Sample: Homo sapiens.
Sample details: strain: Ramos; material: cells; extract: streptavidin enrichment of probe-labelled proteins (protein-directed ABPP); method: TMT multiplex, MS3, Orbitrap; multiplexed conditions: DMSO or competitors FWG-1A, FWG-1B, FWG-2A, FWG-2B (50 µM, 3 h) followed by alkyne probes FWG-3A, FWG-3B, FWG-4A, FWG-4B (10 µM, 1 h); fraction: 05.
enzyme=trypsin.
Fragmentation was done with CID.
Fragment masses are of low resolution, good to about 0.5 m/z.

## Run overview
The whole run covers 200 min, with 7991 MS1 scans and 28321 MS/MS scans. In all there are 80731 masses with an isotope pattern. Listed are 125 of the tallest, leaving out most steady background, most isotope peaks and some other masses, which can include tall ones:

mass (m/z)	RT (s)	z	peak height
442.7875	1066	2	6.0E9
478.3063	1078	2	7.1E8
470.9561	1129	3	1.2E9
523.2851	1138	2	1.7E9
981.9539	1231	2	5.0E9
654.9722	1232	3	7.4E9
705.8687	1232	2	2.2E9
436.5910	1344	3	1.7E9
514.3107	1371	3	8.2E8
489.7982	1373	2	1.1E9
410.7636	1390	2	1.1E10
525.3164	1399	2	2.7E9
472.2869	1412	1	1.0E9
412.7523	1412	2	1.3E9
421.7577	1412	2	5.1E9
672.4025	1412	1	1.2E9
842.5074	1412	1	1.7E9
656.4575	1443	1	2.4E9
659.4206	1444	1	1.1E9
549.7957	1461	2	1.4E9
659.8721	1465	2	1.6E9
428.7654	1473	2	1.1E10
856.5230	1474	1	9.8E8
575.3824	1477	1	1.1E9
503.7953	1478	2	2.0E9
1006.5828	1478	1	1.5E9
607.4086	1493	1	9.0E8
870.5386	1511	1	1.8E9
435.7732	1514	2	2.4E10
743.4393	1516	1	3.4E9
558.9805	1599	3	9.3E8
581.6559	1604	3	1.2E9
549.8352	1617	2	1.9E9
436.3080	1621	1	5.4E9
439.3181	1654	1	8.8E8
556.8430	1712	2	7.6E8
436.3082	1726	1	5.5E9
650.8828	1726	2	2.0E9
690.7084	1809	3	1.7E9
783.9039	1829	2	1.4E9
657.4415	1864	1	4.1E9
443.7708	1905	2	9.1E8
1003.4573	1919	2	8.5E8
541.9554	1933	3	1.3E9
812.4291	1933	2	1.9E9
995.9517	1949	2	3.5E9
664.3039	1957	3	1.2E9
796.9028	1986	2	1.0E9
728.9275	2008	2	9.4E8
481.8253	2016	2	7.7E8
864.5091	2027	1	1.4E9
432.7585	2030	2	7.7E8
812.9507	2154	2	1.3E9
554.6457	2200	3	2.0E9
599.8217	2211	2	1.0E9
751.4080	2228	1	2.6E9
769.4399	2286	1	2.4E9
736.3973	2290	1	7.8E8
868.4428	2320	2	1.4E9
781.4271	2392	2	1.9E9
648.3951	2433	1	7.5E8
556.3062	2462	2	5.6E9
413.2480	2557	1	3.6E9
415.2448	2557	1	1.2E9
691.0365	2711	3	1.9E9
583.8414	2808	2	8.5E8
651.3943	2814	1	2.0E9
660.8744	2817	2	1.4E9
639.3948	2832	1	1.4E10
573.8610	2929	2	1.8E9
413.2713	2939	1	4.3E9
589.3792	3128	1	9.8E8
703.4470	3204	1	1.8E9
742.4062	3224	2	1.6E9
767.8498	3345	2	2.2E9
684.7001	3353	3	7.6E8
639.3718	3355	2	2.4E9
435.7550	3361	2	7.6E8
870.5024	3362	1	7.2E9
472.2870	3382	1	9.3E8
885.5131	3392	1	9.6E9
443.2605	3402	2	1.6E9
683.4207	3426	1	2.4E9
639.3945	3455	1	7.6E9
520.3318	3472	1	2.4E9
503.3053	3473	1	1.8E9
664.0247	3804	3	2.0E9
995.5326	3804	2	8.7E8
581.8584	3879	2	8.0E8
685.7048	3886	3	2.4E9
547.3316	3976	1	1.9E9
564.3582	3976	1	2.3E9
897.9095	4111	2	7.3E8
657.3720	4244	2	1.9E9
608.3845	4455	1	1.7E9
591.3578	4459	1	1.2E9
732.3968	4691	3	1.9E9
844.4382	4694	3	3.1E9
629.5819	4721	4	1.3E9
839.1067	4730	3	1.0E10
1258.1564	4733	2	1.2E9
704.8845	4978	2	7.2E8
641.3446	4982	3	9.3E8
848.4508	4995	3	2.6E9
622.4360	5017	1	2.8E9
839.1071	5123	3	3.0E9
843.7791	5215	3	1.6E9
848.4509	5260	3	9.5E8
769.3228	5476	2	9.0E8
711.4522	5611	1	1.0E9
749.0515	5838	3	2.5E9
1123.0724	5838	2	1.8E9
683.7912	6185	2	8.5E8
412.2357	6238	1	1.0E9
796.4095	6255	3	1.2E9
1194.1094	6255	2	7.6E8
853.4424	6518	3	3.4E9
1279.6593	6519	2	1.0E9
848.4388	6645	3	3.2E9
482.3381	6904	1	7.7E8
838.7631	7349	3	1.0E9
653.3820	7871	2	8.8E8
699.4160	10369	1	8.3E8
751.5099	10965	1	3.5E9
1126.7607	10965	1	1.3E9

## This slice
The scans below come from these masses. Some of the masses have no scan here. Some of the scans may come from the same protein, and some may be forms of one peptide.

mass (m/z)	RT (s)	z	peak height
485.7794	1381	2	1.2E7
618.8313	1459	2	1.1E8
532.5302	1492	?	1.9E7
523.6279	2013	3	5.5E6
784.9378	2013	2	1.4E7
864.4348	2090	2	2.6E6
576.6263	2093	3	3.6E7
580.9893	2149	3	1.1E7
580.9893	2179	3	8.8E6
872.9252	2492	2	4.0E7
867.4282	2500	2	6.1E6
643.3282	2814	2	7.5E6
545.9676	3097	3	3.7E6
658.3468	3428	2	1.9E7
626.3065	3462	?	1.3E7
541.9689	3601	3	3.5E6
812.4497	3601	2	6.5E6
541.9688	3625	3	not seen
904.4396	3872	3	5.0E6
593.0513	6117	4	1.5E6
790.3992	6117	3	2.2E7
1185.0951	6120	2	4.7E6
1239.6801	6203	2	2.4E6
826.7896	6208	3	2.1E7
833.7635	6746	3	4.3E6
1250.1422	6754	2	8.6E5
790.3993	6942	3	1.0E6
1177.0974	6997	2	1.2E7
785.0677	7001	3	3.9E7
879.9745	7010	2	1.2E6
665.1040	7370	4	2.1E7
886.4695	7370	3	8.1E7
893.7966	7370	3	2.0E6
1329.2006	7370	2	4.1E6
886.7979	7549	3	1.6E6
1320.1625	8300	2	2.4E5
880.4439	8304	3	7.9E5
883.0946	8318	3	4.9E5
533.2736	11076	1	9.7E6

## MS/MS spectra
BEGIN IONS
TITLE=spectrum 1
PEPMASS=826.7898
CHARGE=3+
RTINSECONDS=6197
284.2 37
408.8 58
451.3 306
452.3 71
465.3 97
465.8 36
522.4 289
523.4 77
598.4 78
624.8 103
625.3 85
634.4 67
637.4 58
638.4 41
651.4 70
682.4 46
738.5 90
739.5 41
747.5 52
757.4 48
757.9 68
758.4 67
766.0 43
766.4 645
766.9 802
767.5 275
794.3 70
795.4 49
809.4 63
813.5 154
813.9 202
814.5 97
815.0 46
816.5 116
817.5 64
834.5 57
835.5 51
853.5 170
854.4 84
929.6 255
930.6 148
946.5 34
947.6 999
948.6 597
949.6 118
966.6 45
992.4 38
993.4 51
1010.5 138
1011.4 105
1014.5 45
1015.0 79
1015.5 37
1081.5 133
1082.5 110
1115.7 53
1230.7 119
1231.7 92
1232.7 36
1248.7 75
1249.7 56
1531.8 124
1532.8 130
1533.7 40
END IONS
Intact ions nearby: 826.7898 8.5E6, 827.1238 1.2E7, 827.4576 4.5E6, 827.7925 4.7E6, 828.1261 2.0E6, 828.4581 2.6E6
Ion assignments: 451.3 (y1) | 522.4 (y2) | 651.4 (y3) | 738.5 (y4) | 853.5 (y5) | 966.6 (y6) | 1248.7 (y9) | 624.8 (y9(2+)) | 682.4 (y10(2+)) | 1531.8 (y12) | 766.9 (y12(2+)) | 747.5 (b4) | 834.5 (b5) | 947.6 (b6) | 1115.7 (b8) | 1230.7 (b9) | 813.5 (b13(2+)) | 1014.5 (b17(2+)) | 816.5 (b5-H2O) | 929.6 (b6-H2O) | 452.3 (y1+i) | 523.4 (y2+i) | 739.5 (y4+i) | 817.5 (b5-H2O+i) | 854.4 (y5+i) | 930.6 (b6-H2O+i) | 948.6 (b6+i) | 1231.7 (b9+i) | 1249.7 (y9+i) | 1532.8 (y12+i)
Peptide candidates:
1. [TMTpro]-TVELSIPADPANLDSEAK[TMTpro]: 0.99

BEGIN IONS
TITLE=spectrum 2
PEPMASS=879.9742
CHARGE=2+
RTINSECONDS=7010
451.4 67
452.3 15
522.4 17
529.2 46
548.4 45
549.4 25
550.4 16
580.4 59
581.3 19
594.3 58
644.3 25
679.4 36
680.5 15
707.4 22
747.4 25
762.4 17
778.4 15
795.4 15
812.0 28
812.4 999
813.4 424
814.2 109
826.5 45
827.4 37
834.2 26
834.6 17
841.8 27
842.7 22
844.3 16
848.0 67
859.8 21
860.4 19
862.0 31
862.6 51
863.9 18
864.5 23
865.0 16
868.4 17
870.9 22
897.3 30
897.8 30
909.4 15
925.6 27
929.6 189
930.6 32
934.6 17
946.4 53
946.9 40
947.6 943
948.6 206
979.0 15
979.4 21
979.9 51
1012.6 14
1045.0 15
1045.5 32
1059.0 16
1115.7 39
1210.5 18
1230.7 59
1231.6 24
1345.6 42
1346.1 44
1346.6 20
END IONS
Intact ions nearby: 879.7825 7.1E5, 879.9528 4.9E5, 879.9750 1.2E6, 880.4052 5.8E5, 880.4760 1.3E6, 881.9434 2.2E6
Against scan 1, this peptide measures about 719.41 Da lighter. Recurring here: scan 1's b4, b6, b8 and b9. Shifted by that mass: that scan's y9 to 529.2 (y5 here), y12 to 812.4 (y8 here).
Ion assignments: 529.2 (y5) | 644.3 (y6) | 812.4 (y8) | 925.6 (y9) | 747.4 (b4) | 947.6 (b6) | 1115.7 (b8) | 1230.7 (b9) | 929.6 (b6-H2O) | 813.4 (y8+i) | 948.6 (b6+i) | 1231.6 (b9+i)
Peptide candidates:
1. [TMTpro]-TVELSIPADPANLD: 0.90

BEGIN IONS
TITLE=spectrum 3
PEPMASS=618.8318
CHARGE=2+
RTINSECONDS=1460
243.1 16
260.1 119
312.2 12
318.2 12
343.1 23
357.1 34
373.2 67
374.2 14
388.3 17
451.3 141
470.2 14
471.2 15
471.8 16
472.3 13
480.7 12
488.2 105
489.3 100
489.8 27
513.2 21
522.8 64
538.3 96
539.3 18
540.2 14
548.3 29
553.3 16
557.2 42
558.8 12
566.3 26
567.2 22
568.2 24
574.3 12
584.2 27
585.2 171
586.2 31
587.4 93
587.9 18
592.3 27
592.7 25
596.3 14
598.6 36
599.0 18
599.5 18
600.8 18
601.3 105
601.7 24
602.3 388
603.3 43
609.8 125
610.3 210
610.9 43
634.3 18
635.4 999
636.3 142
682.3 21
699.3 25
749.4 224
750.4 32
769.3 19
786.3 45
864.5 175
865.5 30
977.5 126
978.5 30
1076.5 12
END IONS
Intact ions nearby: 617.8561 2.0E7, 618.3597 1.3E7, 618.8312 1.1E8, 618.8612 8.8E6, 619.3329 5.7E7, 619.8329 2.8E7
Ion assignments: 451.3 (y1) | 538.3 (y2) | 635.4 (y3) | 749.4 (y4) | 864.5 (y5) | 977.5 (y6) | 260.1 (b2) | 373.2 (b3) | 488.2 (b4) | 602.3 (b5) | 699.3 (b6) | 786.3 (b7) | 584.2 (b5-H2O) | 585.2 (b5-NH3) | 682.3 (b6-NH3) | 609.8 (prec-H2O(2+)) | 374.2 (b3+i) | 539.3 (y2+i) | 586.2 (b5-NH3+i) | 603.3 (b5+i) | 636.3 (y3+i) | 750.4 (y4+i) | 865.5 (y5+i) | 978.5 (y6+i)
Peptide candidates:
1. MQLDNPSK[TMTpro]: 0.99

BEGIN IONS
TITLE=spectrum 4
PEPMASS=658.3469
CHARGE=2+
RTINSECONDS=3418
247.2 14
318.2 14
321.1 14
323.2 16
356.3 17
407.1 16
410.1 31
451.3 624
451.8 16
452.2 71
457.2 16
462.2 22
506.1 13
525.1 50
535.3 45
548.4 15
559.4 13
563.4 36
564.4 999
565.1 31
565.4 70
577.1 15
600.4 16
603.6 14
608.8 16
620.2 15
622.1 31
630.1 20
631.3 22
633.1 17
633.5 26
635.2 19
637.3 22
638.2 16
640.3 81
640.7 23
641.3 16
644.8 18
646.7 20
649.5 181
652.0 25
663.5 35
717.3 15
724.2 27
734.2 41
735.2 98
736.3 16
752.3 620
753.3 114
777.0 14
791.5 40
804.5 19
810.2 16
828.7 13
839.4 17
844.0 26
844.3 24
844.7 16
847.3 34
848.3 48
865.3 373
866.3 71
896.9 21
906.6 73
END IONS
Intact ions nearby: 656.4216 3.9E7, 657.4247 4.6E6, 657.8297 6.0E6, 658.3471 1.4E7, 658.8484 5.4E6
Ion assignments: 451.3 (y1) | 564.4 (y2) | 663.5 (y3) | 791.5 (y4) | 906.6 (y5) | 535.3 (y6(2+)) | 410.1 (b3) | 525.1 (b4) | 752.3 (b6) | 865.3 (b7) | 734.2 (b6-H2O) | 735.2 (b6-NH3) | 847.3 (b7-H2O) | 848.3 (b7-NH3) | 724.2 (a6) | 649.5 (prec-H2O(2+)) | 736.3 (b6-NH3+i) | 753.3 (b6+i) | 866.3 (b7+i)
Peptide candidates:
1. DMYDQVLK[TMTpro]: 0.99

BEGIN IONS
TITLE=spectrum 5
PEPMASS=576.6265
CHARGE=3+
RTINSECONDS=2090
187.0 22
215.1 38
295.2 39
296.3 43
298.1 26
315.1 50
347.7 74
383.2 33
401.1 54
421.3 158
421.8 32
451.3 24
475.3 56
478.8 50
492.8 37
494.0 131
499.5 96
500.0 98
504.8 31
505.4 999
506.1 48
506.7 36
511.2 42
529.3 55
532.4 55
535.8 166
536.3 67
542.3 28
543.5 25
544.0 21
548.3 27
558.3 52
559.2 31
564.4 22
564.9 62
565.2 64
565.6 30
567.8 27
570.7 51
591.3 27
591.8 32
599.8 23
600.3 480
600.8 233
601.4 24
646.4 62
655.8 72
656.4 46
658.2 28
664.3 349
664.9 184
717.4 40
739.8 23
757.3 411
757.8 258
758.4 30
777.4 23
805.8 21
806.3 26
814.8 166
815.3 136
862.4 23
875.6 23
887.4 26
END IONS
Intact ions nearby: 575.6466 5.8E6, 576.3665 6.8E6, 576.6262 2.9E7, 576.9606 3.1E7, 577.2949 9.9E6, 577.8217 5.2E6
Ion assignments: 421.3 (y4(2+)) | 478.8 (y5(2+)) | 535.8 (y6(2+)) | 600.3 (y7(2+)) | 664.3 (y8(2+)) | 757.3 (y9(2+)) | 505.4 (y9(3+)) | 814.8 (y10(2+)) | 215.1 (b2) | 401.1 (b3) | 529.3 (b4) | 658.2 (b5) | 887.4 (b7) | 499.5 (y9-H2O(3+)) | 383.2 (b3-H2O)
Peptide candidates:
1. VDWQENDFSK[TMTpro]R: 0.99

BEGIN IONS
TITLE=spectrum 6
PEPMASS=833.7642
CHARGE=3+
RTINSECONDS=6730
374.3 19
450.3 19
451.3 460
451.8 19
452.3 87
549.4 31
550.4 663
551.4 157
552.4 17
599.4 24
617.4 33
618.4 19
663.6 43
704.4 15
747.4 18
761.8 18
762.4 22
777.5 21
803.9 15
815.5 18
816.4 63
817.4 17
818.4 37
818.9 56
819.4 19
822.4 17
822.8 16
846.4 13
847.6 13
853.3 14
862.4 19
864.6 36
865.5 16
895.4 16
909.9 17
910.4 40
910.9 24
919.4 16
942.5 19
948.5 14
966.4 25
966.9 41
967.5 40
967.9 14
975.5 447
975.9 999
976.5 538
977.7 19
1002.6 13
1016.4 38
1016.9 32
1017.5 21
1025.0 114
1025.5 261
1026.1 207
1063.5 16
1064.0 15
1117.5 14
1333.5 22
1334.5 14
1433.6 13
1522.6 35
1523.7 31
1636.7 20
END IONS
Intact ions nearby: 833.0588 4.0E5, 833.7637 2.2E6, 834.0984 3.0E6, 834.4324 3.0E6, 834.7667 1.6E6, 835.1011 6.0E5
Ion assignments: 451.3 (y1) | 550.4 (y2) | 663.6 (y3) | 777.5 (y4) | 864.6 (y5) | 617.4 (b6) | 1522.6 (b14) | 818.4 (b15(2+)) | 975.9 (b18(2+)) | 1025.0 (b19(2+)) | 1026.1 (y16-H2O(2+)) | 599.4 (b6-H2O) | 816.4 (b8-NH3) | 966.4 (b18-H2O(2+)) | 551.4 (y2+i) | 817.4 (b8-NH3+i) | 865.5 (y5+i) | 1523.7 (b14+i)
Peptide candidates:
1. FIIGSVSEDNSEDEISNLVK[TMTpro]: 0.99

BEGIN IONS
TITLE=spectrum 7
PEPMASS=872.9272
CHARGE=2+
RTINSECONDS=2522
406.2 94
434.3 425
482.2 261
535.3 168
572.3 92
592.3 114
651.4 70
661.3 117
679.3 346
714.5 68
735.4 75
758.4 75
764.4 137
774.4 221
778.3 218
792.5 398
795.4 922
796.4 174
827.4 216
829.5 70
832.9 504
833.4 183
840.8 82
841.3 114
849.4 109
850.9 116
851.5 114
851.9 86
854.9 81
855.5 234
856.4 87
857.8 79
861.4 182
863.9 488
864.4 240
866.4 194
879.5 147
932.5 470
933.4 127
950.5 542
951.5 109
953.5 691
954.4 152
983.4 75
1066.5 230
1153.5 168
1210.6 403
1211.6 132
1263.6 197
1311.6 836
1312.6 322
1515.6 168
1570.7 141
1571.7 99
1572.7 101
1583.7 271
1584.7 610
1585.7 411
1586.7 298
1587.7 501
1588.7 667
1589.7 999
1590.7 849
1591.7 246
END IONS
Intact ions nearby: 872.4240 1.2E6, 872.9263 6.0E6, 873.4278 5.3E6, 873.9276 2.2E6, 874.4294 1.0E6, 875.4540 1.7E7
Ion assignments: 482.2 (y3) | 795.4 (y6) | 866.4 (y7) | 953.5 (y8) | 1066.5 (y9) | 1153.5 (y10) | 1210.6 (y11) | 1311.6 (y12) | 434.3 (b1) | 535.3 (b2) | 592.3 (b3) | 679.3 (b4) | 792.5 (b5) | 879.5 (b6) | 950.5 (b7) | 1263.6 (b10) | 1570.7 (b12) | 778.3 (y6-NH3) | 849.4 (y7-NH3) | 661.3 (b4-H2O) | 774.4 (b5-H2O) | 861.4 (b6-H2O) | 932.5 (b7-H2O) | 406.2 (a1) | 651.4 (a4) | 764.4 (a5) | 851.5 (a6) | 863.9 (prec-H2O(2+)) | 796.4 (y6+i) | 933.4 (b7-H2O+i) | 951.5 (b7+i) | 954.4 (y8+i) | 1211.6 (y11+i) | 1312.6 (y12+i) | 1571.7 (b12+i)
Peptide candidates:
1. [TMTpro]-ETGSISAPSEC[Carbamidomethyl]FR: 0.99

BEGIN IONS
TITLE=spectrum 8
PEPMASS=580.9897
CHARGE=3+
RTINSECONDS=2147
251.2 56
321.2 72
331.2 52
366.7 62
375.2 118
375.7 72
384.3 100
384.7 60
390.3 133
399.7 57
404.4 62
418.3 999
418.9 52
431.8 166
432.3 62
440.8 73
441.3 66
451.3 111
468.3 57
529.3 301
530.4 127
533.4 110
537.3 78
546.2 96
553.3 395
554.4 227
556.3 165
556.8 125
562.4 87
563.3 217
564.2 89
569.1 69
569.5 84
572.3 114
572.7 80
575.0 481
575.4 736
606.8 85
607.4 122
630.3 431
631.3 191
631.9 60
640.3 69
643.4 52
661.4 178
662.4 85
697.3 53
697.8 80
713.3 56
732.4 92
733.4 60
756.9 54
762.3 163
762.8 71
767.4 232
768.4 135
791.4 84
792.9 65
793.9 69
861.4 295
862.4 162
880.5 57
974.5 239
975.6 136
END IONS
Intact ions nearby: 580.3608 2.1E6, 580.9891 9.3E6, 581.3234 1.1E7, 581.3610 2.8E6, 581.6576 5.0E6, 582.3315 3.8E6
Ion assignments: 529.3 (y5) | 630.3 (y6) | 767.4 (y7) | 384.3 (y7(2+)) | 880.5 (y8) | 440.8 (y8(2+)) | 404.4 (b1) | 533.4 (b2) | 661.4 (b3) | 732.4 (b4) | 861.4 (b5) | 974.5 (b6) | 556.3 (b7(2+)) | 606.8 (b8(2+)) | 643.4 (b3-H2O) | 575.0 (prec-H2O(3+)) | 530.4 (y5+i) | 631.3 (y6+i) | 662.4 (b3+i) | 768.4 (y7+i) | 862.4 (b5+i) | 975.6 (b6+i)
Peptide candidates:
1. [TMTpro]-VQ[Deamidated]QAELHTGSLPR: 0.85
2. [TMTpro]-VQQ[Deamidated]AELHTGSLPR: 0.15

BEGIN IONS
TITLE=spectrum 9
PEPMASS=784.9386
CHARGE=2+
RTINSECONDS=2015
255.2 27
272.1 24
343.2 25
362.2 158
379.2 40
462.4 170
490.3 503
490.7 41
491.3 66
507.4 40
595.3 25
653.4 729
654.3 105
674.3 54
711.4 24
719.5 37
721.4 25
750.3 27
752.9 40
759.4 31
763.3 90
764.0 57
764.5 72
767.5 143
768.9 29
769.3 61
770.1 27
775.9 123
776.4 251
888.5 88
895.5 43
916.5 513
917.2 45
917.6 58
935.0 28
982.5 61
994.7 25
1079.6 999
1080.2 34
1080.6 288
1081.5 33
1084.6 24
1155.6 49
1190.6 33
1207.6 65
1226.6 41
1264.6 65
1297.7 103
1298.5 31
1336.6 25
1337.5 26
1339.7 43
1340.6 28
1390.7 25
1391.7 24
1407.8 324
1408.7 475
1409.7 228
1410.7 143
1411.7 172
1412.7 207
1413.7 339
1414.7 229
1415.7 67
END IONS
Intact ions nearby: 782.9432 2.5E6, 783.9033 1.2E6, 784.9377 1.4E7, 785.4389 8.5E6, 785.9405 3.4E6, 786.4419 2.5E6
Ion assignments: 272.1 (y2) | 343.2 (y3) | 653.4 (y7) | 895.5 (y9) | 982.5 (y10) | 1079.6 (y11) | 1207.6 (y12) | 362.2 (b1) | 490.3 (b2) | 674.3 (b4) | 916.5 (b6) | 1084.6 (b8) | 1155.6 (b9) | 1226.6 (b10) | 1297.7 (b11) | 255.2 (y2-NH3) | 1190.6 (y12-NH3) | 769.3 (b5-H2O) | 462.4 (a2) | 759.4 (a5) | 888.5 (a6) | 775.9 (prec-H2O(2+)) | 654.3 (y7+i)
Peptide candidates:
1. [TMTpro]-GQPSLEPAAAAPR: 0.99

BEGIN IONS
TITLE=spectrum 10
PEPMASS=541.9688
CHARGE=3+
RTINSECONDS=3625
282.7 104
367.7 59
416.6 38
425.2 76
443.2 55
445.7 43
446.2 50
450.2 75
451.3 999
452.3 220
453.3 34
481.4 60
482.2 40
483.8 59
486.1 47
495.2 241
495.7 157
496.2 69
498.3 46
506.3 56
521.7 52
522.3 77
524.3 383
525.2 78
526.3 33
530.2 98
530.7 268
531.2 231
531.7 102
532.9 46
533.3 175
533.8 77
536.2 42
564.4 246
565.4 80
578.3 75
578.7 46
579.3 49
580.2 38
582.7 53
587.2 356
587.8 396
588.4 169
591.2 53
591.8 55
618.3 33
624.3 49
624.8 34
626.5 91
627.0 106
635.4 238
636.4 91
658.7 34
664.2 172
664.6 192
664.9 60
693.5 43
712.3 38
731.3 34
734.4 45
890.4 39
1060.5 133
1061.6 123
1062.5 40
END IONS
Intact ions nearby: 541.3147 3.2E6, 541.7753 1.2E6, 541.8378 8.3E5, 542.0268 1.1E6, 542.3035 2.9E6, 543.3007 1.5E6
Ion assignments: 451.3 (y1) | 564.4 (y2) | 282.7 (y2(2+)) | 635.4 (y3) | 734.4 (y4) | 367.7 (y4(2+)) | 591.2 (y8(2+)) | 443.2 (b4) | 530.2 (b5) | 890.4 (b8) | 445.7 (b8(2+)) | 495.2 (b9(2+)) | 1060.5 (b10) | 530.7 (b10(2+)) | 587.8 (b11(2+)) | 425.2 (b4-H2O) | 452.3 (y1+i) | 565.4 (y2+i) | 636.4 (y3+i)
Peptide candidates:
1. EEAISNM[Oxidation]VVALK[TMTpro]: 0.99

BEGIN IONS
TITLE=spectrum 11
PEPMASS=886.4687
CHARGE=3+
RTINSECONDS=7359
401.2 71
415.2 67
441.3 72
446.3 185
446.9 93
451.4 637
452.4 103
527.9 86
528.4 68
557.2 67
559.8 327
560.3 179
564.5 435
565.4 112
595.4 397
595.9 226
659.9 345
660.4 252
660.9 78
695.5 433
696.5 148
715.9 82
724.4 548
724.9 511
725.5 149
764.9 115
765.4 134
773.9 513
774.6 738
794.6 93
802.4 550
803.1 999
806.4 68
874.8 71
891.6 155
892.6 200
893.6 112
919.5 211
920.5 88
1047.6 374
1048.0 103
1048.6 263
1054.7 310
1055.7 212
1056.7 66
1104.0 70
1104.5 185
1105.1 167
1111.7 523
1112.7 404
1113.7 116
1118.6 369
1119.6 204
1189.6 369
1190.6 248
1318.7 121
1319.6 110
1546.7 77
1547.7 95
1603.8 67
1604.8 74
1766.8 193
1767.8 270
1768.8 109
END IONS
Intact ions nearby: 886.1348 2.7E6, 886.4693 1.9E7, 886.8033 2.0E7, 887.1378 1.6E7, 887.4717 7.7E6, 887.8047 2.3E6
Ion assignments: 451.4 (y1) | 564.5 (y2) | 695.5 (y3) | 794.6 (y4) | 891.6 (y5) | 446.3 (y5(2+)) | 1054.7 (y6) | 527.9 (y6(2+)) | 1111.7 (y7) | 806.4 (b5) | 919.5 (b6) | 1118.6 (b8) | 1189.6 (b9) | 595.4 (b9(2+)) | 1318.7 (b10) | 659.9 (b10(2+)) | 724.4 (b11(2+)) | 1546.7 (b12) | 773.9 (b12(2+)) | 1603.8 (b13) | 802.4 (b13(2+)) | 1766.8 (b14) | 1104.5 (b18(2+)) | 764.9 (b12-H2O(2+)) | 1047.6 (b7 or b17(2+)) | 452.4 (y1+i) | 565.4 (y2+i) | 696.5 (y3+i) | 920.5 (b6+i) | 1055.7 (y6+i) | 1112.7 (y7+i) | 1190.6 (b9+i) | 1319.6 (b10+i) | 1604.8 (b13+i)
Peptide candidates:
1. [TMTpro]-DVDDGLQAAEEVGYPVMIK[TMTpro]: 0.99

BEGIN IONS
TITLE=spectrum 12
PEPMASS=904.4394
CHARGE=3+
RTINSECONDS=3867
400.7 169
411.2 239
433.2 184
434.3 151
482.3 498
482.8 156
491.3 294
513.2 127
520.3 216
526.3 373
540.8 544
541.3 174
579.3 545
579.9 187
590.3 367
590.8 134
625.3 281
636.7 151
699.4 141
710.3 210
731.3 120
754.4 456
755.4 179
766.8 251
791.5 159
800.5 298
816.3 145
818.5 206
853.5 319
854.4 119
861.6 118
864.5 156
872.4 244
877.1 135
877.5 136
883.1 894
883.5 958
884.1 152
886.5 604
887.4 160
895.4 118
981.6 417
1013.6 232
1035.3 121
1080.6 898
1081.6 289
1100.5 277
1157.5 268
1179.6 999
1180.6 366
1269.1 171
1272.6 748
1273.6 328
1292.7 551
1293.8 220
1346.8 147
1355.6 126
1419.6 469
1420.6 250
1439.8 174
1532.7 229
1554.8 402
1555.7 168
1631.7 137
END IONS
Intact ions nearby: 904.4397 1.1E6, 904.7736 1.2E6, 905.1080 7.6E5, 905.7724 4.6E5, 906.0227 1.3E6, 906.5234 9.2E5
Ion assignments: 411.2 (y3) | 526.3 (y4) | 625.3 (y5) | 754.4 (y6) | 853.5 (y7) | 1013.6 (y8) | 1100.5 (y9) | 1157.5 (y10) | 579.3 (y10(2+)) | 1272.6 (y11) | 636.7 (y11(2+)) | 1419.6 (y12) | 710.3 (y12(2+)) | 1532.7 (y13) | 766.8 (y13(2+)) | 1631.7 (y14) | 816.3 (y14(2+)) | 433.2 (b1) | 520.3 (b2) | 731.3 (b4) | 818.5 (b5) | 981.6 (b6) | 491.3 (b6(2+)) | 1080.6 (b7) | 540.8 (b7(2+)) | 1179.6 (b8) | 590.3 (b8(2+)) | 1292.7 (b9) | 1439.8 (b10) | 1554.8 (b11) | 1269.1 (b20(2+)) | 800.5 (b5-H2O) | 755.4 (y6+i) | 854.4 (y7+i) | 1081.6 (b7+i) | 1180.6 (b8+i) | 1273.6 (y11+i) | 1293.8 (b9+i) | 1420.6 (y12+i) | 1555.7 (b11+i)
Peptide candidates:
1. [TMTpro]-QSPNSYVVIM[Oxidation]N[Deamidated]GSC[Carbamidomethyl]VEVDVHR: 0.99

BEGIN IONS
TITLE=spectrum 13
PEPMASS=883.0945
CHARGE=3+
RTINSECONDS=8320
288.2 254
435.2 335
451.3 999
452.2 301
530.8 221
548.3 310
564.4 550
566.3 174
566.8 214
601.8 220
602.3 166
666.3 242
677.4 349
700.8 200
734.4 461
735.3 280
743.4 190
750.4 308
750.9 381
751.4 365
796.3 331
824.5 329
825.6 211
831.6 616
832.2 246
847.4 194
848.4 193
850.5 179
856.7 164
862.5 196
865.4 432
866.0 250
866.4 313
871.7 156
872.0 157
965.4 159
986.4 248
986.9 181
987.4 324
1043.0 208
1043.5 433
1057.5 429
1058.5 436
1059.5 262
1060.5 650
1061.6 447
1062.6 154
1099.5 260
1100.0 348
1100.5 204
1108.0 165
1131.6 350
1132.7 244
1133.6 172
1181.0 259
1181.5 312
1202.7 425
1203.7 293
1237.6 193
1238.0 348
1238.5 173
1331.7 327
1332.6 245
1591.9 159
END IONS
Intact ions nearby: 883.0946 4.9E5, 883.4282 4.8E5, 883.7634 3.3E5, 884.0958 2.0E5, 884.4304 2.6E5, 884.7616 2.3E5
Ion assignments: 288.2 (y2) | 435.2 (y3) | 548.3 (y4) | 677.4 (y5) | 734.4 (y6) | 1057.5 (y8) | 965.4 (y16(2+)) | 1060.5 (b7) | 530.8 (b7(2+)) | 1131.6 (b8) | 1202.7 (b9) | 1331.7 (b10) | 666.3 (b10(2+)) | 796.3 (b12(2+)) | 986.4 (b15(2+)) | 1181.0 (b18(2+)) | 735.3 (y6+i) | 1061.6 (b7+i) | 1132.7 (b8+i) | 1203.7 (b9+i) | 1332.6 (b10+i)
Peptide candidates:
1. [TMTpro]-ADLDELVAAEC[Carbamidomethyl]VYC[Carbamidomethyl]GELM[Oxidation]IR: 0.99

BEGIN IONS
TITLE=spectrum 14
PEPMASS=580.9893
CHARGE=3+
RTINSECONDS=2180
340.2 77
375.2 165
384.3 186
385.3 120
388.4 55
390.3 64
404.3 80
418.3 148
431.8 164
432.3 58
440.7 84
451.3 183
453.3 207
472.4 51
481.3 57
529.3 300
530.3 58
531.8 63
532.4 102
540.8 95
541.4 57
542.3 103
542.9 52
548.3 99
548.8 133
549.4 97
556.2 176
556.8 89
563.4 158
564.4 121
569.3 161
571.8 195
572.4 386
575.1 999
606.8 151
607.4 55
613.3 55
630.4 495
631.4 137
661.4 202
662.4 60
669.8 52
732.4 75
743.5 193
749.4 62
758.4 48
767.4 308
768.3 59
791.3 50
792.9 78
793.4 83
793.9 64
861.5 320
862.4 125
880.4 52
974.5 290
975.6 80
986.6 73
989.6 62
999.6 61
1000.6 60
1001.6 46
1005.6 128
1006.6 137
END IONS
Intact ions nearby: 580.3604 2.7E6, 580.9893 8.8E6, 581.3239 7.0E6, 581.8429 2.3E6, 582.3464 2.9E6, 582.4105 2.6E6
The same precursor as scan 8. A modification may sit on another residue here, which would move the fragments between the two sites. The peaks in common include scan 8's b7(2+), b8(2+), y5, y6, y7, y7(2+), y8 and y8(2+).
Ion assignments: 385.3 (y3) | 472.4 (y4) | 529.3 (y5) | 630.4 (y6) | 767.4 (y7) | 384.3 (y7(2+)) | 880.4 (y8) | 440.7 (y8(2+)) | 540.8 (y10(2+)) | 404.3 (b1) | 532.4 (b2) | 661.4 (b3) | 732.4 (b4) | 861.5 (b5) | 974.5 (b6) | 556.2 (b7(2+)) | 606.8 (b8(2+)) | 613.3 (y6-NH3) | 749.4 (y7-H2O) | 575.1 (prec-H2O(3+)) | 530.3 (y5+i) | 631.4 (y6+i) | 662.4 (b3+i) | 768.3 (y7+i) | 862.4 (b5+i) | 975.6 (b6+i)
Peptide candidates:
1. [TMTpro]-VQQ[Deamidated]AELHTGSLPR: 0.90
2. [TMTpro]-VQ[Deamidated]QAELHTGSLPR: 0.10

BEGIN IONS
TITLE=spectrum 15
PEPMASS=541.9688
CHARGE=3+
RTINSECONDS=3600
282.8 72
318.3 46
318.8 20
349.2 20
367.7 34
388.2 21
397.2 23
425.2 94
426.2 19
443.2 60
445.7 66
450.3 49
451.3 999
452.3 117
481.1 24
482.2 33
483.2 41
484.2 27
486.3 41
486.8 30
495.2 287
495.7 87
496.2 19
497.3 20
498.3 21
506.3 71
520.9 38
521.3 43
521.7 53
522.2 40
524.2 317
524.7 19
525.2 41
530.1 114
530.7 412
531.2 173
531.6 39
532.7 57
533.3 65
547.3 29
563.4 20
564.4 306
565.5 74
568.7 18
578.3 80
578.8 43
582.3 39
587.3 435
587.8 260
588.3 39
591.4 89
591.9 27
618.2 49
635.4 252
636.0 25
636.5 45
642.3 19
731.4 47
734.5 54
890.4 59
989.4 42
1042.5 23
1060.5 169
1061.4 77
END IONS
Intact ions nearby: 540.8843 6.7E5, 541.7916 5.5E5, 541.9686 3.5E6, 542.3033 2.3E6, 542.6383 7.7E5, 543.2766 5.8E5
The same precursor as scan 10 and at about the same time. The peaks in common include that scan's b10(2+), b11(2+), y1, y2, y3, y4, y4(2+) and y8(2+).
Ion assignments: 451.3 (y1) | 564.4 (y2) | 635.4 (y3) | 318.3 (y3(2+)) | 734.5 (y4) | 367.7 (y4(2+)) | 591.4 (y8(2+)) | 443.2 (b4) | 890.4 (b8) | 445.7 (b8(2+)) | 989.4 (b9) | 495.2 (b9(2+)) | 1060.5 (b10) | 530.7 (b10(2+)) | 587.3 (b11(2+)) | 425.2 (b4-H2O) | 1042.5 (b10-H2O) | 578.3 (b11-H2O(2+)) | 426.2 (b4-H2O+i) | 452.3 (y1+i) | 565.5 (y2+i) | 1061.4 (b10+i)
Peptide candidates:
1. EEAISNM[Oxidation]VVALK[TMTpro]: 0.99

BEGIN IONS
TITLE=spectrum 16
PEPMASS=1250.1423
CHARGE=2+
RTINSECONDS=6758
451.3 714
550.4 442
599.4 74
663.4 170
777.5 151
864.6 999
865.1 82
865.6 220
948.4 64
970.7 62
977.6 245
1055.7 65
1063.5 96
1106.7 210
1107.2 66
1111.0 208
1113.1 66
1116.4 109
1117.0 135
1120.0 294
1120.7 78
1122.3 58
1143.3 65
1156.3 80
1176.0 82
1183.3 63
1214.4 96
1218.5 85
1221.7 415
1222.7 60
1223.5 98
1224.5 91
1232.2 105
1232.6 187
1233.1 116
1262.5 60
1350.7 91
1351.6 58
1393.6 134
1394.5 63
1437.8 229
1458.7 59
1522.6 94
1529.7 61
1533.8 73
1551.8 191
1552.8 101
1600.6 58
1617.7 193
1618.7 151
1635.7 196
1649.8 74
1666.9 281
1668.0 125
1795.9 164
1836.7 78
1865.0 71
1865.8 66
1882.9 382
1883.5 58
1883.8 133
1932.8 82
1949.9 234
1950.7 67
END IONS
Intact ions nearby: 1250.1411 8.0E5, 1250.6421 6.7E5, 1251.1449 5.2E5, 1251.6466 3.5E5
Same neutral mass as scan 6, in a different charge state and at about the same time. The peaks in common include that scan's b14, y1, y2, y3, y4 and y5.
Ion assignments: 451.3 (y1) | 550.4 (y2) | 663.4 (y3) | 777.5 (y4) | 864.6 (y5) | 977.6 (y6) | 1106.7 (y7) | 1221.7 (y8) | 1350.7 (y9) | 1437.8 (y10) | 1551.8 (y11) | 1666.9 (y12) | 1795.9 (y13) | 1882.9 (y14) | 1063.5 (y17(2+)) | 1120.0 (y18(2+)) | 948.4 (b9) | 1393.6 (b13) | 1522.6 (b14) | 1635.7 (b15) | 1836.7 (b17) | 1949.9 (b18) | 1533.8 (y11-H2O) | 1649.8 (y12-NH3) | 1865.0 (y14-H2O) | 1111.0 (y18-H2O(2+)) | 599.4 (b6-H2O) | 1617.7 (b15-H2O) | 1932.8 (b18-NH3) | 1222.7 (y8+i) | 1351.6 (y9+i) | 1394.5 (b13+i) | 1552.8 (y11+i) | 1668.0 (y12+i) | 1950.7 (b18+i)
Peptide candidates:
1. FIIGSVSEDNSEDEISNLVK[TMTpro]: 0.99

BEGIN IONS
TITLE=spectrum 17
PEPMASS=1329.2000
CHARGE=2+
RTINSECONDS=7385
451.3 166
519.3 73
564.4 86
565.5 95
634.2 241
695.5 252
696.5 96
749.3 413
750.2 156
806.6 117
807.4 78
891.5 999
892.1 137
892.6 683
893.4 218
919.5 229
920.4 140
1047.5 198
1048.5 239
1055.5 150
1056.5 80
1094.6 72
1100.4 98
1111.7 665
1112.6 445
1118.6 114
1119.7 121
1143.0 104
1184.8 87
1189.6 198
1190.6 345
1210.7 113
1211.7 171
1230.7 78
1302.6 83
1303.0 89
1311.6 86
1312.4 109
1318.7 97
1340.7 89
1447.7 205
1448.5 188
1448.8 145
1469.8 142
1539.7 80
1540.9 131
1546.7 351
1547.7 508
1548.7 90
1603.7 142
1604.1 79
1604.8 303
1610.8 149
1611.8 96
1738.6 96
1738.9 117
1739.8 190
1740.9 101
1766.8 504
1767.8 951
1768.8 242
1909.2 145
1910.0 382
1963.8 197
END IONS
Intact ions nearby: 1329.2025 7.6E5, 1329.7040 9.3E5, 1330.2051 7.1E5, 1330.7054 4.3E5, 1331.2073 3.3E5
Same neutral mass as scan 11, in a different charge state and at about the same time. The peaks in common include scan 11's b12, b13, b14, y1, y2, y3, y5 and y7.
Ion assignments: 451.3 (y1) | 564.4 (y2) | 695.5 (y3) | 891.5 (y5) | 1111.7 (y7) | 1210.7 (y8) | 1539.7 (y11) | 1610.8 (y12) | 1738.9 (y13) | 1909.2 (y15) | 1119.7 (y18(2+)) | 519.3 (b2) | 634.2 (b3) | 749.3 (b4) | 919.5 (b6) | 1047.5 (b7) | 1118.6 (b8) | 1189.6 (b9) | 1318.7 (b10) | 1447.7 (b11) | 1546.7 (b12) | 1603.7 (b13) | 1766.8 (b14) | 1094.6 (y7-NH3) | 696.5 (y3+i) | 750.2 (b4+i) | 920.4 (b6+i) | 1112.6 (y7+i) | 1448.5 (b11+i) | 1611.8 (y12+i)
Peptide candidates:
1. [TMTpro]-DVDDGLQAAEEVGYPVMIK[TMTpro]: 0.99

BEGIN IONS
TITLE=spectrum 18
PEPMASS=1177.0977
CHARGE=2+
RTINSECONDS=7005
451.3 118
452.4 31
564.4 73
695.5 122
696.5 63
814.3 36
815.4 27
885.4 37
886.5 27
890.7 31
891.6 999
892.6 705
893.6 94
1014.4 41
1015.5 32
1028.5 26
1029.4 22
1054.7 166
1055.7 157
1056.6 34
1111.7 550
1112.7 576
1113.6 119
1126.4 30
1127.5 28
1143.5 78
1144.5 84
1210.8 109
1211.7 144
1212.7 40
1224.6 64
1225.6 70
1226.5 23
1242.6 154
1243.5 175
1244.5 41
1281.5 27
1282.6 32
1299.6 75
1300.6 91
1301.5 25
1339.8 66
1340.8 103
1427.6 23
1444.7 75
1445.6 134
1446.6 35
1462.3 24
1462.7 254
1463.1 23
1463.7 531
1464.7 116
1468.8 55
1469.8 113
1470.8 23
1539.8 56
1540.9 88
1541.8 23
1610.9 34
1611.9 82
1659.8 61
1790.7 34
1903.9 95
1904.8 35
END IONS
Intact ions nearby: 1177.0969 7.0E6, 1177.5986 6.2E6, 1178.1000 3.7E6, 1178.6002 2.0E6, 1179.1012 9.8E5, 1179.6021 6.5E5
Against scan 11, the neutral mass is about 304.20 Da lighter. Recurring here: that scan's y1, y2, y3, y5, y6 and y7. Moved by the same mass: that scan's b8 to 814.3, b9 to 885.4, b10 to 1014.4, b12 to 1242.6, b13 to 1299.6.
Ion assignments: 451.3 (y1) | 564.4 (y2) | 695.5 (y3) | 891.6 (y5) | 1054.7 (y6) | 1111.7 (y7) | 1210.8 (y8) | 1339.8 (y9) | 1468.8 (y10) | 1539.8 (y11) | 1610.9 (y12) | 814.3 (b8) | 885.4 (b9) | 1014.4 (b10) | 1143.5 (b11) | 1242.6 (b12) | 1299.6 (b13) | 1462.7 (b14) | 1224.6 (b12-H2O) | 1225.6 (b12-NH3) | 1281.5 (b13-H2O) | 1282.6 (b13-NH3) | 1444.7 (b14-H2O) | 1445.6 (b14-NH3) | 452.4 (y1+i) | 696.5 (y3+i) | 886.5 (b9+i) | 892.6 (y5+i) | 1015.5 (b10+i) | 1226.5 (b12-NH3+i) | 1446.6 (b14-NH3+i)
Peptide candidates:
1. DVDDGLQAAEEVGYPVMIK[TMTpro]: 0.99

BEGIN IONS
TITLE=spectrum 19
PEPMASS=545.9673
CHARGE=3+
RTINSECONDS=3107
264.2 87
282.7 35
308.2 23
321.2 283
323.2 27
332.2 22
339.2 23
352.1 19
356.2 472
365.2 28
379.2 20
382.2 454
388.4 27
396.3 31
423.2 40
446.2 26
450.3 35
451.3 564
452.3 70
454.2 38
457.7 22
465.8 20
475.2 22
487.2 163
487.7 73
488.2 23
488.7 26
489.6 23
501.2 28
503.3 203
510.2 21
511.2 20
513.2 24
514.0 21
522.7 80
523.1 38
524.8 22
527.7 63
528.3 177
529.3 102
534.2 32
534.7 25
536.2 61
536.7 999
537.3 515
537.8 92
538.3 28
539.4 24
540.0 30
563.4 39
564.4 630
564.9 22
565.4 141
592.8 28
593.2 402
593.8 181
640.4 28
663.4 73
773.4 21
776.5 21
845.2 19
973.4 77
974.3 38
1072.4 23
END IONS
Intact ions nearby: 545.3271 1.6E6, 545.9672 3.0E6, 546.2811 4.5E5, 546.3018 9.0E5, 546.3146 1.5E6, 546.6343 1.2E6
Relative to scan 4, the neutral mass is about 320.20 Da heavier. The peaks in common include that scan's y1, y2 and y3. Moved by the same mass: that scan's b4 to 845.2, b6 to 1072.4.
Ion assignments: 451.3 (y1) | 564.4 (y2) | 663.4 (y3) | 396.3 (y4(2+)) | 845.2 (b4) | 423.2 (b4(2+)) | 973.4 (b5) | 487.2 (b5(2+)) | 1072.4 (b6) | 536.7 (b6(2+)) | 593.2 (b7(2+)) | 452.3 (y1+i) | 974.3 (b5+i)
Peptide candidates:
1. [TMTpro]-DM[Oxidation]YDQVLK[TMTpro]: 0.98

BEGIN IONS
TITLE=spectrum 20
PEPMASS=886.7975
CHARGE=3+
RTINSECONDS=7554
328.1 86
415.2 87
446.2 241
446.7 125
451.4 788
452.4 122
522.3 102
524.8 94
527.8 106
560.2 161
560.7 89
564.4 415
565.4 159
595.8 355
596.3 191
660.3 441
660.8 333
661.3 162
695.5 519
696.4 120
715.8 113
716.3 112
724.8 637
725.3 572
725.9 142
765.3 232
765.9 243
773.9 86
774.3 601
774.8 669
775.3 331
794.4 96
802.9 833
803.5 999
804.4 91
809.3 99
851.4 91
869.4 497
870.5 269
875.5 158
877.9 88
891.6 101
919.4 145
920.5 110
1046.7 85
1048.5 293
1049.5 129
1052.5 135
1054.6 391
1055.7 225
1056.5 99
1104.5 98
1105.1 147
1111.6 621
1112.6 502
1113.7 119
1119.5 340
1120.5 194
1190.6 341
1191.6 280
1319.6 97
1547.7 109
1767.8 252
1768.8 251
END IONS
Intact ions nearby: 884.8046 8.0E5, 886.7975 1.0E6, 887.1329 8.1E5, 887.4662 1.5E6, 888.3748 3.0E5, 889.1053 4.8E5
Compared with scan 17, this peptide measures about 0.99 Da heavier. Shared peaks include scan 17's b6, y1, y2, y3, y5 and y7.
Ion assignments: 451.4 (y1) | 564.4 (y2) | 695.5 (y3) | 891.6 (y5) | 446.2 (y5(2+)) | 1054.6 (y6) | 527.8 (y6(2+)) | 1111.6 (y7) | 919.4 (b6) | 1048.5 (b7) | 524.8 (b7(2+)) | 1119.5 (b8) | 1190.6 (b9) | 595.8 (b9(2+)) | 1319.6 (b10) | 660.3 (b10(2+)) | 724.8 (b11(2+)) | 1547.7 (b12) | 774.8 (b12(2+)) | 802.9 (b13(2+)) | 1767.8 (b14) | 1104.5 (b18(2+)) | 715.8 (b11-H2O(2+)) | 765.3 (b12-H2O(2+)) | 875.5 (b14-H2O(2+)) | 452.4 (y1+i) | 565.4 (y2+i) | 696.4 (y3+i) | 920.5 (b6+i) | 1049.5 (b7+i) | 1055.7 (y6+i) | 1112.6 (y7+i) | 1120.5 (b8+i) | 1191.6 (b9+i) | 1768.8 (b14+i)
Peptide candidates:
1. [TMTpro]-DVDDGLQ[Deamidated]AAEEVGYPVMIK[TMTpro]: 0.98

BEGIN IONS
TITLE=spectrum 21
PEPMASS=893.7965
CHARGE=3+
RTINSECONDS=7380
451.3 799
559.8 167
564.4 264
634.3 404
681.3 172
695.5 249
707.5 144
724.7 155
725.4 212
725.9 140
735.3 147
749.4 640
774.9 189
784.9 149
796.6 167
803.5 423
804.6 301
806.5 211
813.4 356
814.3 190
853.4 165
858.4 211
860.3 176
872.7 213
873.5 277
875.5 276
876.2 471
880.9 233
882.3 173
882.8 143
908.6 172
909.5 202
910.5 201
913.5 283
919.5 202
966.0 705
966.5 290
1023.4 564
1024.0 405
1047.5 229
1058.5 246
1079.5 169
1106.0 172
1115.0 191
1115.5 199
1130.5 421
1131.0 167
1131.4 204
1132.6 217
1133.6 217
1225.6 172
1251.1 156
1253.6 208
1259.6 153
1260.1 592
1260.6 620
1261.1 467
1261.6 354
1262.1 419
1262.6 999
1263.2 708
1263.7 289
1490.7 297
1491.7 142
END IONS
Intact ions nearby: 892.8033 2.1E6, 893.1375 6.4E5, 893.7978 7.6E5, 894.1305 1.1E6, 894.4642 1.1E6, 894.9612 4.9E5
Ion assignments: no ion series assigned
Peptide candidates: unknown

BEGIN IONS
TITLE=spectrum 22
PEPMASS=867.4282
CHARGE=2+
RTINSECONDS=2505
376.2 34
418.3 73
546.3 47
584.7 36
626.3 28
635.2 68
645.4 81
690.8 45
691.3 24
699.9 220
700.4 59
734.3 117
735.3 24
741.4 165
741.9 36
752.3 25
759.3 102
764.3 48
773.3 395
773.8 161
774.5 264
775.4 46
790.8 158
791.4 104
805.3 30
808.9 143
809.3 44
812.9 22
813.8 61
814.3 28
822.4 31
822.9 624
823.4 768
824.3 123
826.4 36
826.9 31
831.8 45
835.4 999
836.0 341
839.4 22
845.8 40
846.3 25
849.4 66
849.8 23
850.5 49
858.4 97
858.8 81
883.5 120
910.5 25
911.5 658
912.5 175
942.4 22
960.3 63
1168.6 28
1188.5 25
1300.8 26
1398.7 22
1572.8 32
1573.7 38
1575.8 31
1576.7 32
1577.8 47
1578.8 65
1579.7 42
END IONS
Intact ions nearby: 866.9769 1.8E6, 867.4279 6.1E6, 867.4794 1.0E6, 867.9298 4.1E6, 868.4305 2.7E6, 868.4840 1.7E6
Ion assignments: 823.4 (y7) | 960.3 (y8) | 1188.5 (y10) | 418.3 (b1) | 546.3 (b2) | 645.4 (b3) | 774.5 (b4) | 911.5 (b5) | 1168.6 (b7) | 1398.7 (b9) | 699.9 (b9(2+)) | 773.3 (b10(2+)) | 822.9 (b11(2+)) | 805.3 (y7-H2O) | 942.4 (y8-H2O) | 883.5 (a5) | 858.4 (prec-H2O(2+)) | 775.4 (b4+i) | 824.3 (y7+i) | 912.5 (b5+i)
Peptide candidates:
1. [TMTpro]-LQVEHPC[Carbamidomethyl]TEM[Oxidation]VA: 0.99

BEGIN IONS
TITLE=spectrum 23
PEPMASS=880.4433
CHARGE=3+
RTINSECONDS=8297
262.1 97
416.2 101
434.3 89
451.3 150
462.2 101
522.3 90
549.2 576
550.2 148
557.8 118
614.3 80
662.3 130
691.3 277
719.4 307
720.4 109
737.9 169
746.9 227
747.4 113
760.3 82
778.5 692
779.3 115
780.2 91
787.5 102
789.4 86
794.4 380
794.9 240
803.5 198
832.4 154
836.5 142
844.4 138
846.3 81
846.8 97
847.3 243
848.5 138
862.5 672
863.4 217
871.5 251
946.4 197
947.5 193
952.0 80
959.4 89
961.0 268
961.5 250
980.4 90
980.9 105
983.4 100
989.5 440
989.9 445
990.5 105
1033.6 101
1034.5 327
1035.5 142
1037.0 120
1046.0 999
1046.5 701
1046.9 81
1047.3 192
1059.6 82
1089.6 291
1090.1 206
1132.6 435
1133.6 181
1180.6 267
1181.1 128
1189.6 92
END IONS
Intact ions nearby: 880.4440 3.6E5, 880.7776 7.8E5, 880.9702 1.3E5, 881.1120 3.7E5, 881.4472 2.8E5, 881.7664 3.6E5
Ion assignments: 262.1 (y2) | 462.2 (y4) | 549.2 (y5) | 662.3 (y6) | 719.4 (y7) | 832.4 (y8) | 947.5 (y9) | 1034.5 (y10) | 434.3 (b1) | 691.3 (b4) | 778.5 (b5) | 946.4 (b7) | 1033.6 (b8) | 1132.6 (b9) | 746.9 (b13(2+)) | 803.5 (b14(2+)) | 961.0 (b17(2+)) | 989.9 (b18(2+)) | 1046.0 (b19(2+)) | 1089.6 (b20(2+)) | 737.9 (b13-H2O(2+)) | 794.4 (b14-H2O(2+)) | 952.0 (b17-H2O(2+)) | 1037.0 (b19-H2O(2+)) | 1180.6 (b22-H2O(2+)) | 1189.6 (b10 or b22(2+)) | 550.2 (y5+i) | 720.4 (y7+i) | 779.3 (b5+i) | 1035.5 (y10+i) | 1133.6 (b9+i)
Peptide candidates:
1. [TMTpro]-EGSLSPASVGSDTLSDLGISSLQD: 0.99

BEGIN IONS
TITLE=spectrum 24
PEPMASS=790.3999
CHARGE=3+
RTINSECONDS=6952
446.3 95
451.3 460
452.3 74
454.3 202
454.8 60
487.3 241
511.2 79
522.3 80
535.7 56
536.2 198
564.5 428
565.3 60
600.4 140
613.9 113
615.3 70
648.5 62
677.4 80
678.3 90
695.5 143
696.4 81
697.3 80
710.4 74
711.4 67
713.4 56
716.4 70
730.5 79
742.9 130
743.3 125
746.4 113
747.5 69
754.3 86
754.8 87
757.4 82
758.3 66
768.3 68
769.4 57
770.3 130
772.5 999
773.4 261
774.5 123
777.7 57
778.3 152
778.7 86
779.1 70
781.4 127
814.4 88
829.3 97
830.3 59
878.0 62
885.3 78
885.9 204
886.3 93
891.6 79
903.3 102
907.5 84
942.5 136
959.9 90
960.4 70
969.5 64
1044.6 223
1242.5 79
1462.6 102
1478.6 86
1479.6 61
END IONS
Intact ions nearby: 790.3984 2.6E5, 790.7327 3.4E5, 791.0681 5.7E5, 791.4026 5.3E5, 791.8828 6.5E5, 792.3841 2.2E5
Compared with scan 18, this peptide measures about 16.00 Da heavier. Recurring here: that scan's b8, b9, b12, b14, y1 and y2. Shifted by that mass: scan 18's y5 to 907.5.
Ion assignments: 451.3 (y1) | 564.5 (y2) | 907.5 (y5) | 454.3 (y5(2+)) | 613.9 (y8(2+)) | 678.3 (y9(2+)) | 742.9 (y10(2+)) | 778.3 (y11(2+)) | 878.0 (y13(2+)) | 615.3 (b6) | 743.3 (b7) | 814.4 (b8) | 885.3 (b9) | 1242.5 (b12) | 1462.6 (b14) | 903.3 (b17(2+)) | 959.9 (b18(2+)) | 452.3 (y1+i) | 565.3 (y2+i)
Peptide candidates:
1. DVDDGLQAAEEVGYPVM[Oxidation]IK[TMTpro]: 0.98

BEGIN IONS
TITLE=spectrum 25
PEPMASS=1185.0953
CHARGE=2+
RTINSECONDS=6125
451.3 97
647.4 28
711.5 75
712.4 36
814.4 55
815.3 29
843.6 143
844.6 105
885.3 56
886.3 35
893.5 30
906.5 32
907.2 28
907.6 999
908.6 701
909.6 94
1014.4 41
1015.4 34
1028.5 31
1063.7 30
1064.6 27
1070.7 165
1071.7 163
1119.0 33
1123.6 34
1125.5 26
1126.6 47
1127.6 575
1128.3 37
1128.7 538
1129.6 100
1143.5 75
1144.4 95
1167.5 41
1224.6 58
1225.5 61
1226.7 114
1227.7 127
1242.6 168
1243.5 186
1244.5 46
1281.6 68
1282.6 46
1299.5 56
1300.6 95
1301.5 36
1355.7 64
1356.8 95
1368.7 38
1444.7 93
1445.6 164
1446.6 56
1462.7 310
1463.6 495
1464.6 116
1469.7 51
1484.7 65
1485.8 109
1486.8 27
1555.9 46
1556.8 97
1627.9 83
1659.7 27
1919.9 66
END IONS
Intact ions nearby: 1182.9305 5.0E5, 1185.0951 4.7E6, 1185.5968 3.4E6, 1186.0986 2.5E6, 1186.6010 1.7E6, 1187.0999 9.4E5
The same neutral mass as scan 24, at another charge, but 14 min earlier. Shared peaks include scan 24's b8, b9, b12, b14, y1 and y5.
Ion assignments: 451.3 (y1) | 711.5 (y3) | 907.6 (y5) | 1070.7 (y6) | 1127.6 (y7) | 1226.7 (y8) | 1355.7 (y9) | 1484.7 (y10) | 1555.9 (y11) | 814.4 (b8) | 885.3 (b9) | 1014.4 (b10) | 1143.5 (b11) | 1242.6 (b12) | 1299.5 (b13) | 1462.7 (b14) | 1125.5 (b11-H2O) | 1126.6 (b11-NH3) | 1224.6 (b12-H2O) | 1225.5 (b12-NH3) | 1281.6 (b13-H2O) | 1444.7 (b14-H2O) | 1445.6 (b14-NH3) | 712.4 (y3+i) | 815.3 (b8+i) | 886.3 (b9+i) | 908.6 (y5+i) | 1015.4 (b10+i) | 1446.6 (b14-NH3+i)
Peptide candidates:
1. DVDDGLQAAEEVGYPVM[Oxidation]IK[TMTpro]: 0.99

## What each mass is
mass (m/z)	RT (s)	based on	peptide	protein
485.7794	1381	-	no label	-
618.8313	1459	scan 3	MQLDNPSK[TMTpro]	ACACA
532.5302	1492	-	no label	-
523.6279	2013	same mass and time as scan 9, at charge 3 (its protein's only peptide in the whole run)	[TMTpro]-GQPSLEPAAAAPR	TOR4A (rests on one peptide)
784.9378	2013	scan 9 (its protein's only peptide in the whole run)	[TMTpro]-GQPSLEPAAAAPR	TOR4A (rests on one peptide)
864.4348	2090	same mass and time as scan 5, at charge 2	VDWQENDFSK[TMTpro]R	ACACA
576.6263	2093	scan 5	VDWQENDFSK[TMTpro]R	ACACA
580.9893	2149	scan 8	[TMTpro]-VQ[Deamidated]QAELHTGSLPR (site uncertain)	ACACA
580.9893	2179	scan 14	[TMTpro]-VQQ[Deamidated]AELHTGSLPR (site uncertain)	ACACA
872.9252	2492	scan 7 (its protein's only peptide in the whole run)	[TMTpro]-ETGSISAPSEC[Carbamidomethyl]FR	SCML2 (rests on one peptide)
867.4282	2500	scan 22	[TMTpro]-LQVEHPC[Carbamidomethyl]TEM[Oxidation]VA	ACACA
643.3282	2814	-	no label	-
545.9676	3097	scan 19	[TMTpro]-DM[Oxidation]YDQVLK[TMTpro]	ACACA (or a close relative)
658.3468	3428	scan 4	DMYDQVLK[TMTpro]	ACACA (or a close relative)
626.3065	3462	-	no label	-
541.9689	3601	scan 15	EEAISNM[Oxidation]VVALK[TMTpro]	ACACA (or a close relative)
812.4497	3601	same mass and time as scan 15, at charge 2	EEAISNM[Oxidation]VVALK[TMTpro]	ACACA (or a close relative)
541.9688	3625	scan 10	EEAISNM[Oxidation]VVALK[TMTpro]	ACACA (or a close relative)
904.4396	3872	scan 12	[TMTpro]-QSPNSYVVIM[Oxidation]N[Deamidated]GSC[Carbamidomethyl]VEVDVHR	ACACA
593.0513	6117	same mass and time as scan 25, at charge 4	DVDDGLQAAEEVGYPVM[Oxidation]IK[TMTpro]	ACACA
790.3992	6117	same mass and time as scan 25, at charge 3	DVDDGLQAAEEVGYPVM[Oxidation]IK[TMTpro]	ACACA
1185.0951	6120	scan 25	DVDDGLQAAEEVGYPVM[Oxidation]IK[TMTpro]	ACACA
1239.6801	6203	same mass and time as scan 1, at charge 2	[TMTpro]-TVELSIPADPANLDSEAK[TMTpro]	ACACA
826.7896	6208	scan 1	[TMTpro]-TVELSIPADPANLDSEAK[TMTpro]	ACACA
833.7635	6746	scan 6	FIIGSVSEDNSEDEISNLVK[TMTpro]	ACACA
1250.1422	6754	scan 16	FIIGSVSEDNSEDEISNLVK[TMTpro]	ACACA
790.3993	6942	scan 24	DVDDGLQAAEEVGYPVM[Oxidation]IK[TMTpro]	ACACA
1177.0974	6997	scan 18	DVDDGLQAAEEVGYPVMIK[TMTpro]	ACACA
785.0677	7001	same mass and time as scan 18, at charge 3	DVDDGLQAAEEVGYPVMIK[TMTpro]	ACACA
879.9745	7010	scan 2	[TMTpro]-TVELSIPADPANLD	ACACA
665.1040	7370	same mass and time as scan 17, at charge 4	[TMTpro]-DVDDGLQAAEEVGYPVMIK[TMTpro]	ACACA
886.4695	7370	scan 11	[TMTpro]-DVDDGLQAAEEVGYPVMIK[TMTpro]	ACACA
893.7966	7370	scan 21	no label	-
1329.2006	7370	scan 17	[TMTpro]-DVDDGLQAAEEVGYPVMIK[TMTpro]	ACACA
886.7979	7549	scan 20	[TMTpro]-DVDDGLQ[Deamidated]AAEEVGYPVMIK[TMTpro]	ACACA
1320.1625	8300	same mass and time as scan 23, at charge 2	[TMTpro]-EGSLSPASVGSDTLSDLGISSLQD	ACACA
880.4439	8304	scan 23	[TMTpro]-EGSLSPASVGSDTLSDLGISSLQD	ACACA
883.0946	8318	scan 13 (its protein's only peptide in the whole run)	[TMTpro]-ADLDELVAAEC[Carbamidomethyl]VYC[Carbamidomethyl]GELM[Oxidation]IR	VPS18 (rests on one peptide)
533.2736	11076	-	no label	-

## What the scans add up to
- Scans 1, 2, 3, 4, 5, 6, 8, 10, 11, 12, 14, 15, 16, 17, 18, 19, 20, 22, 23, 24 and 25: 12 peptides of Acetyl-CoA carboxylase 1 (ACACA, Q13085). These scans cover residues 19-38, 46-69, 267-277, 293-311, 442-453, 568-579, 688-708, 818-838, 1992-2009 and 2055-2062 of its 2346 residues. 2 of the peptides could also come from a close relative.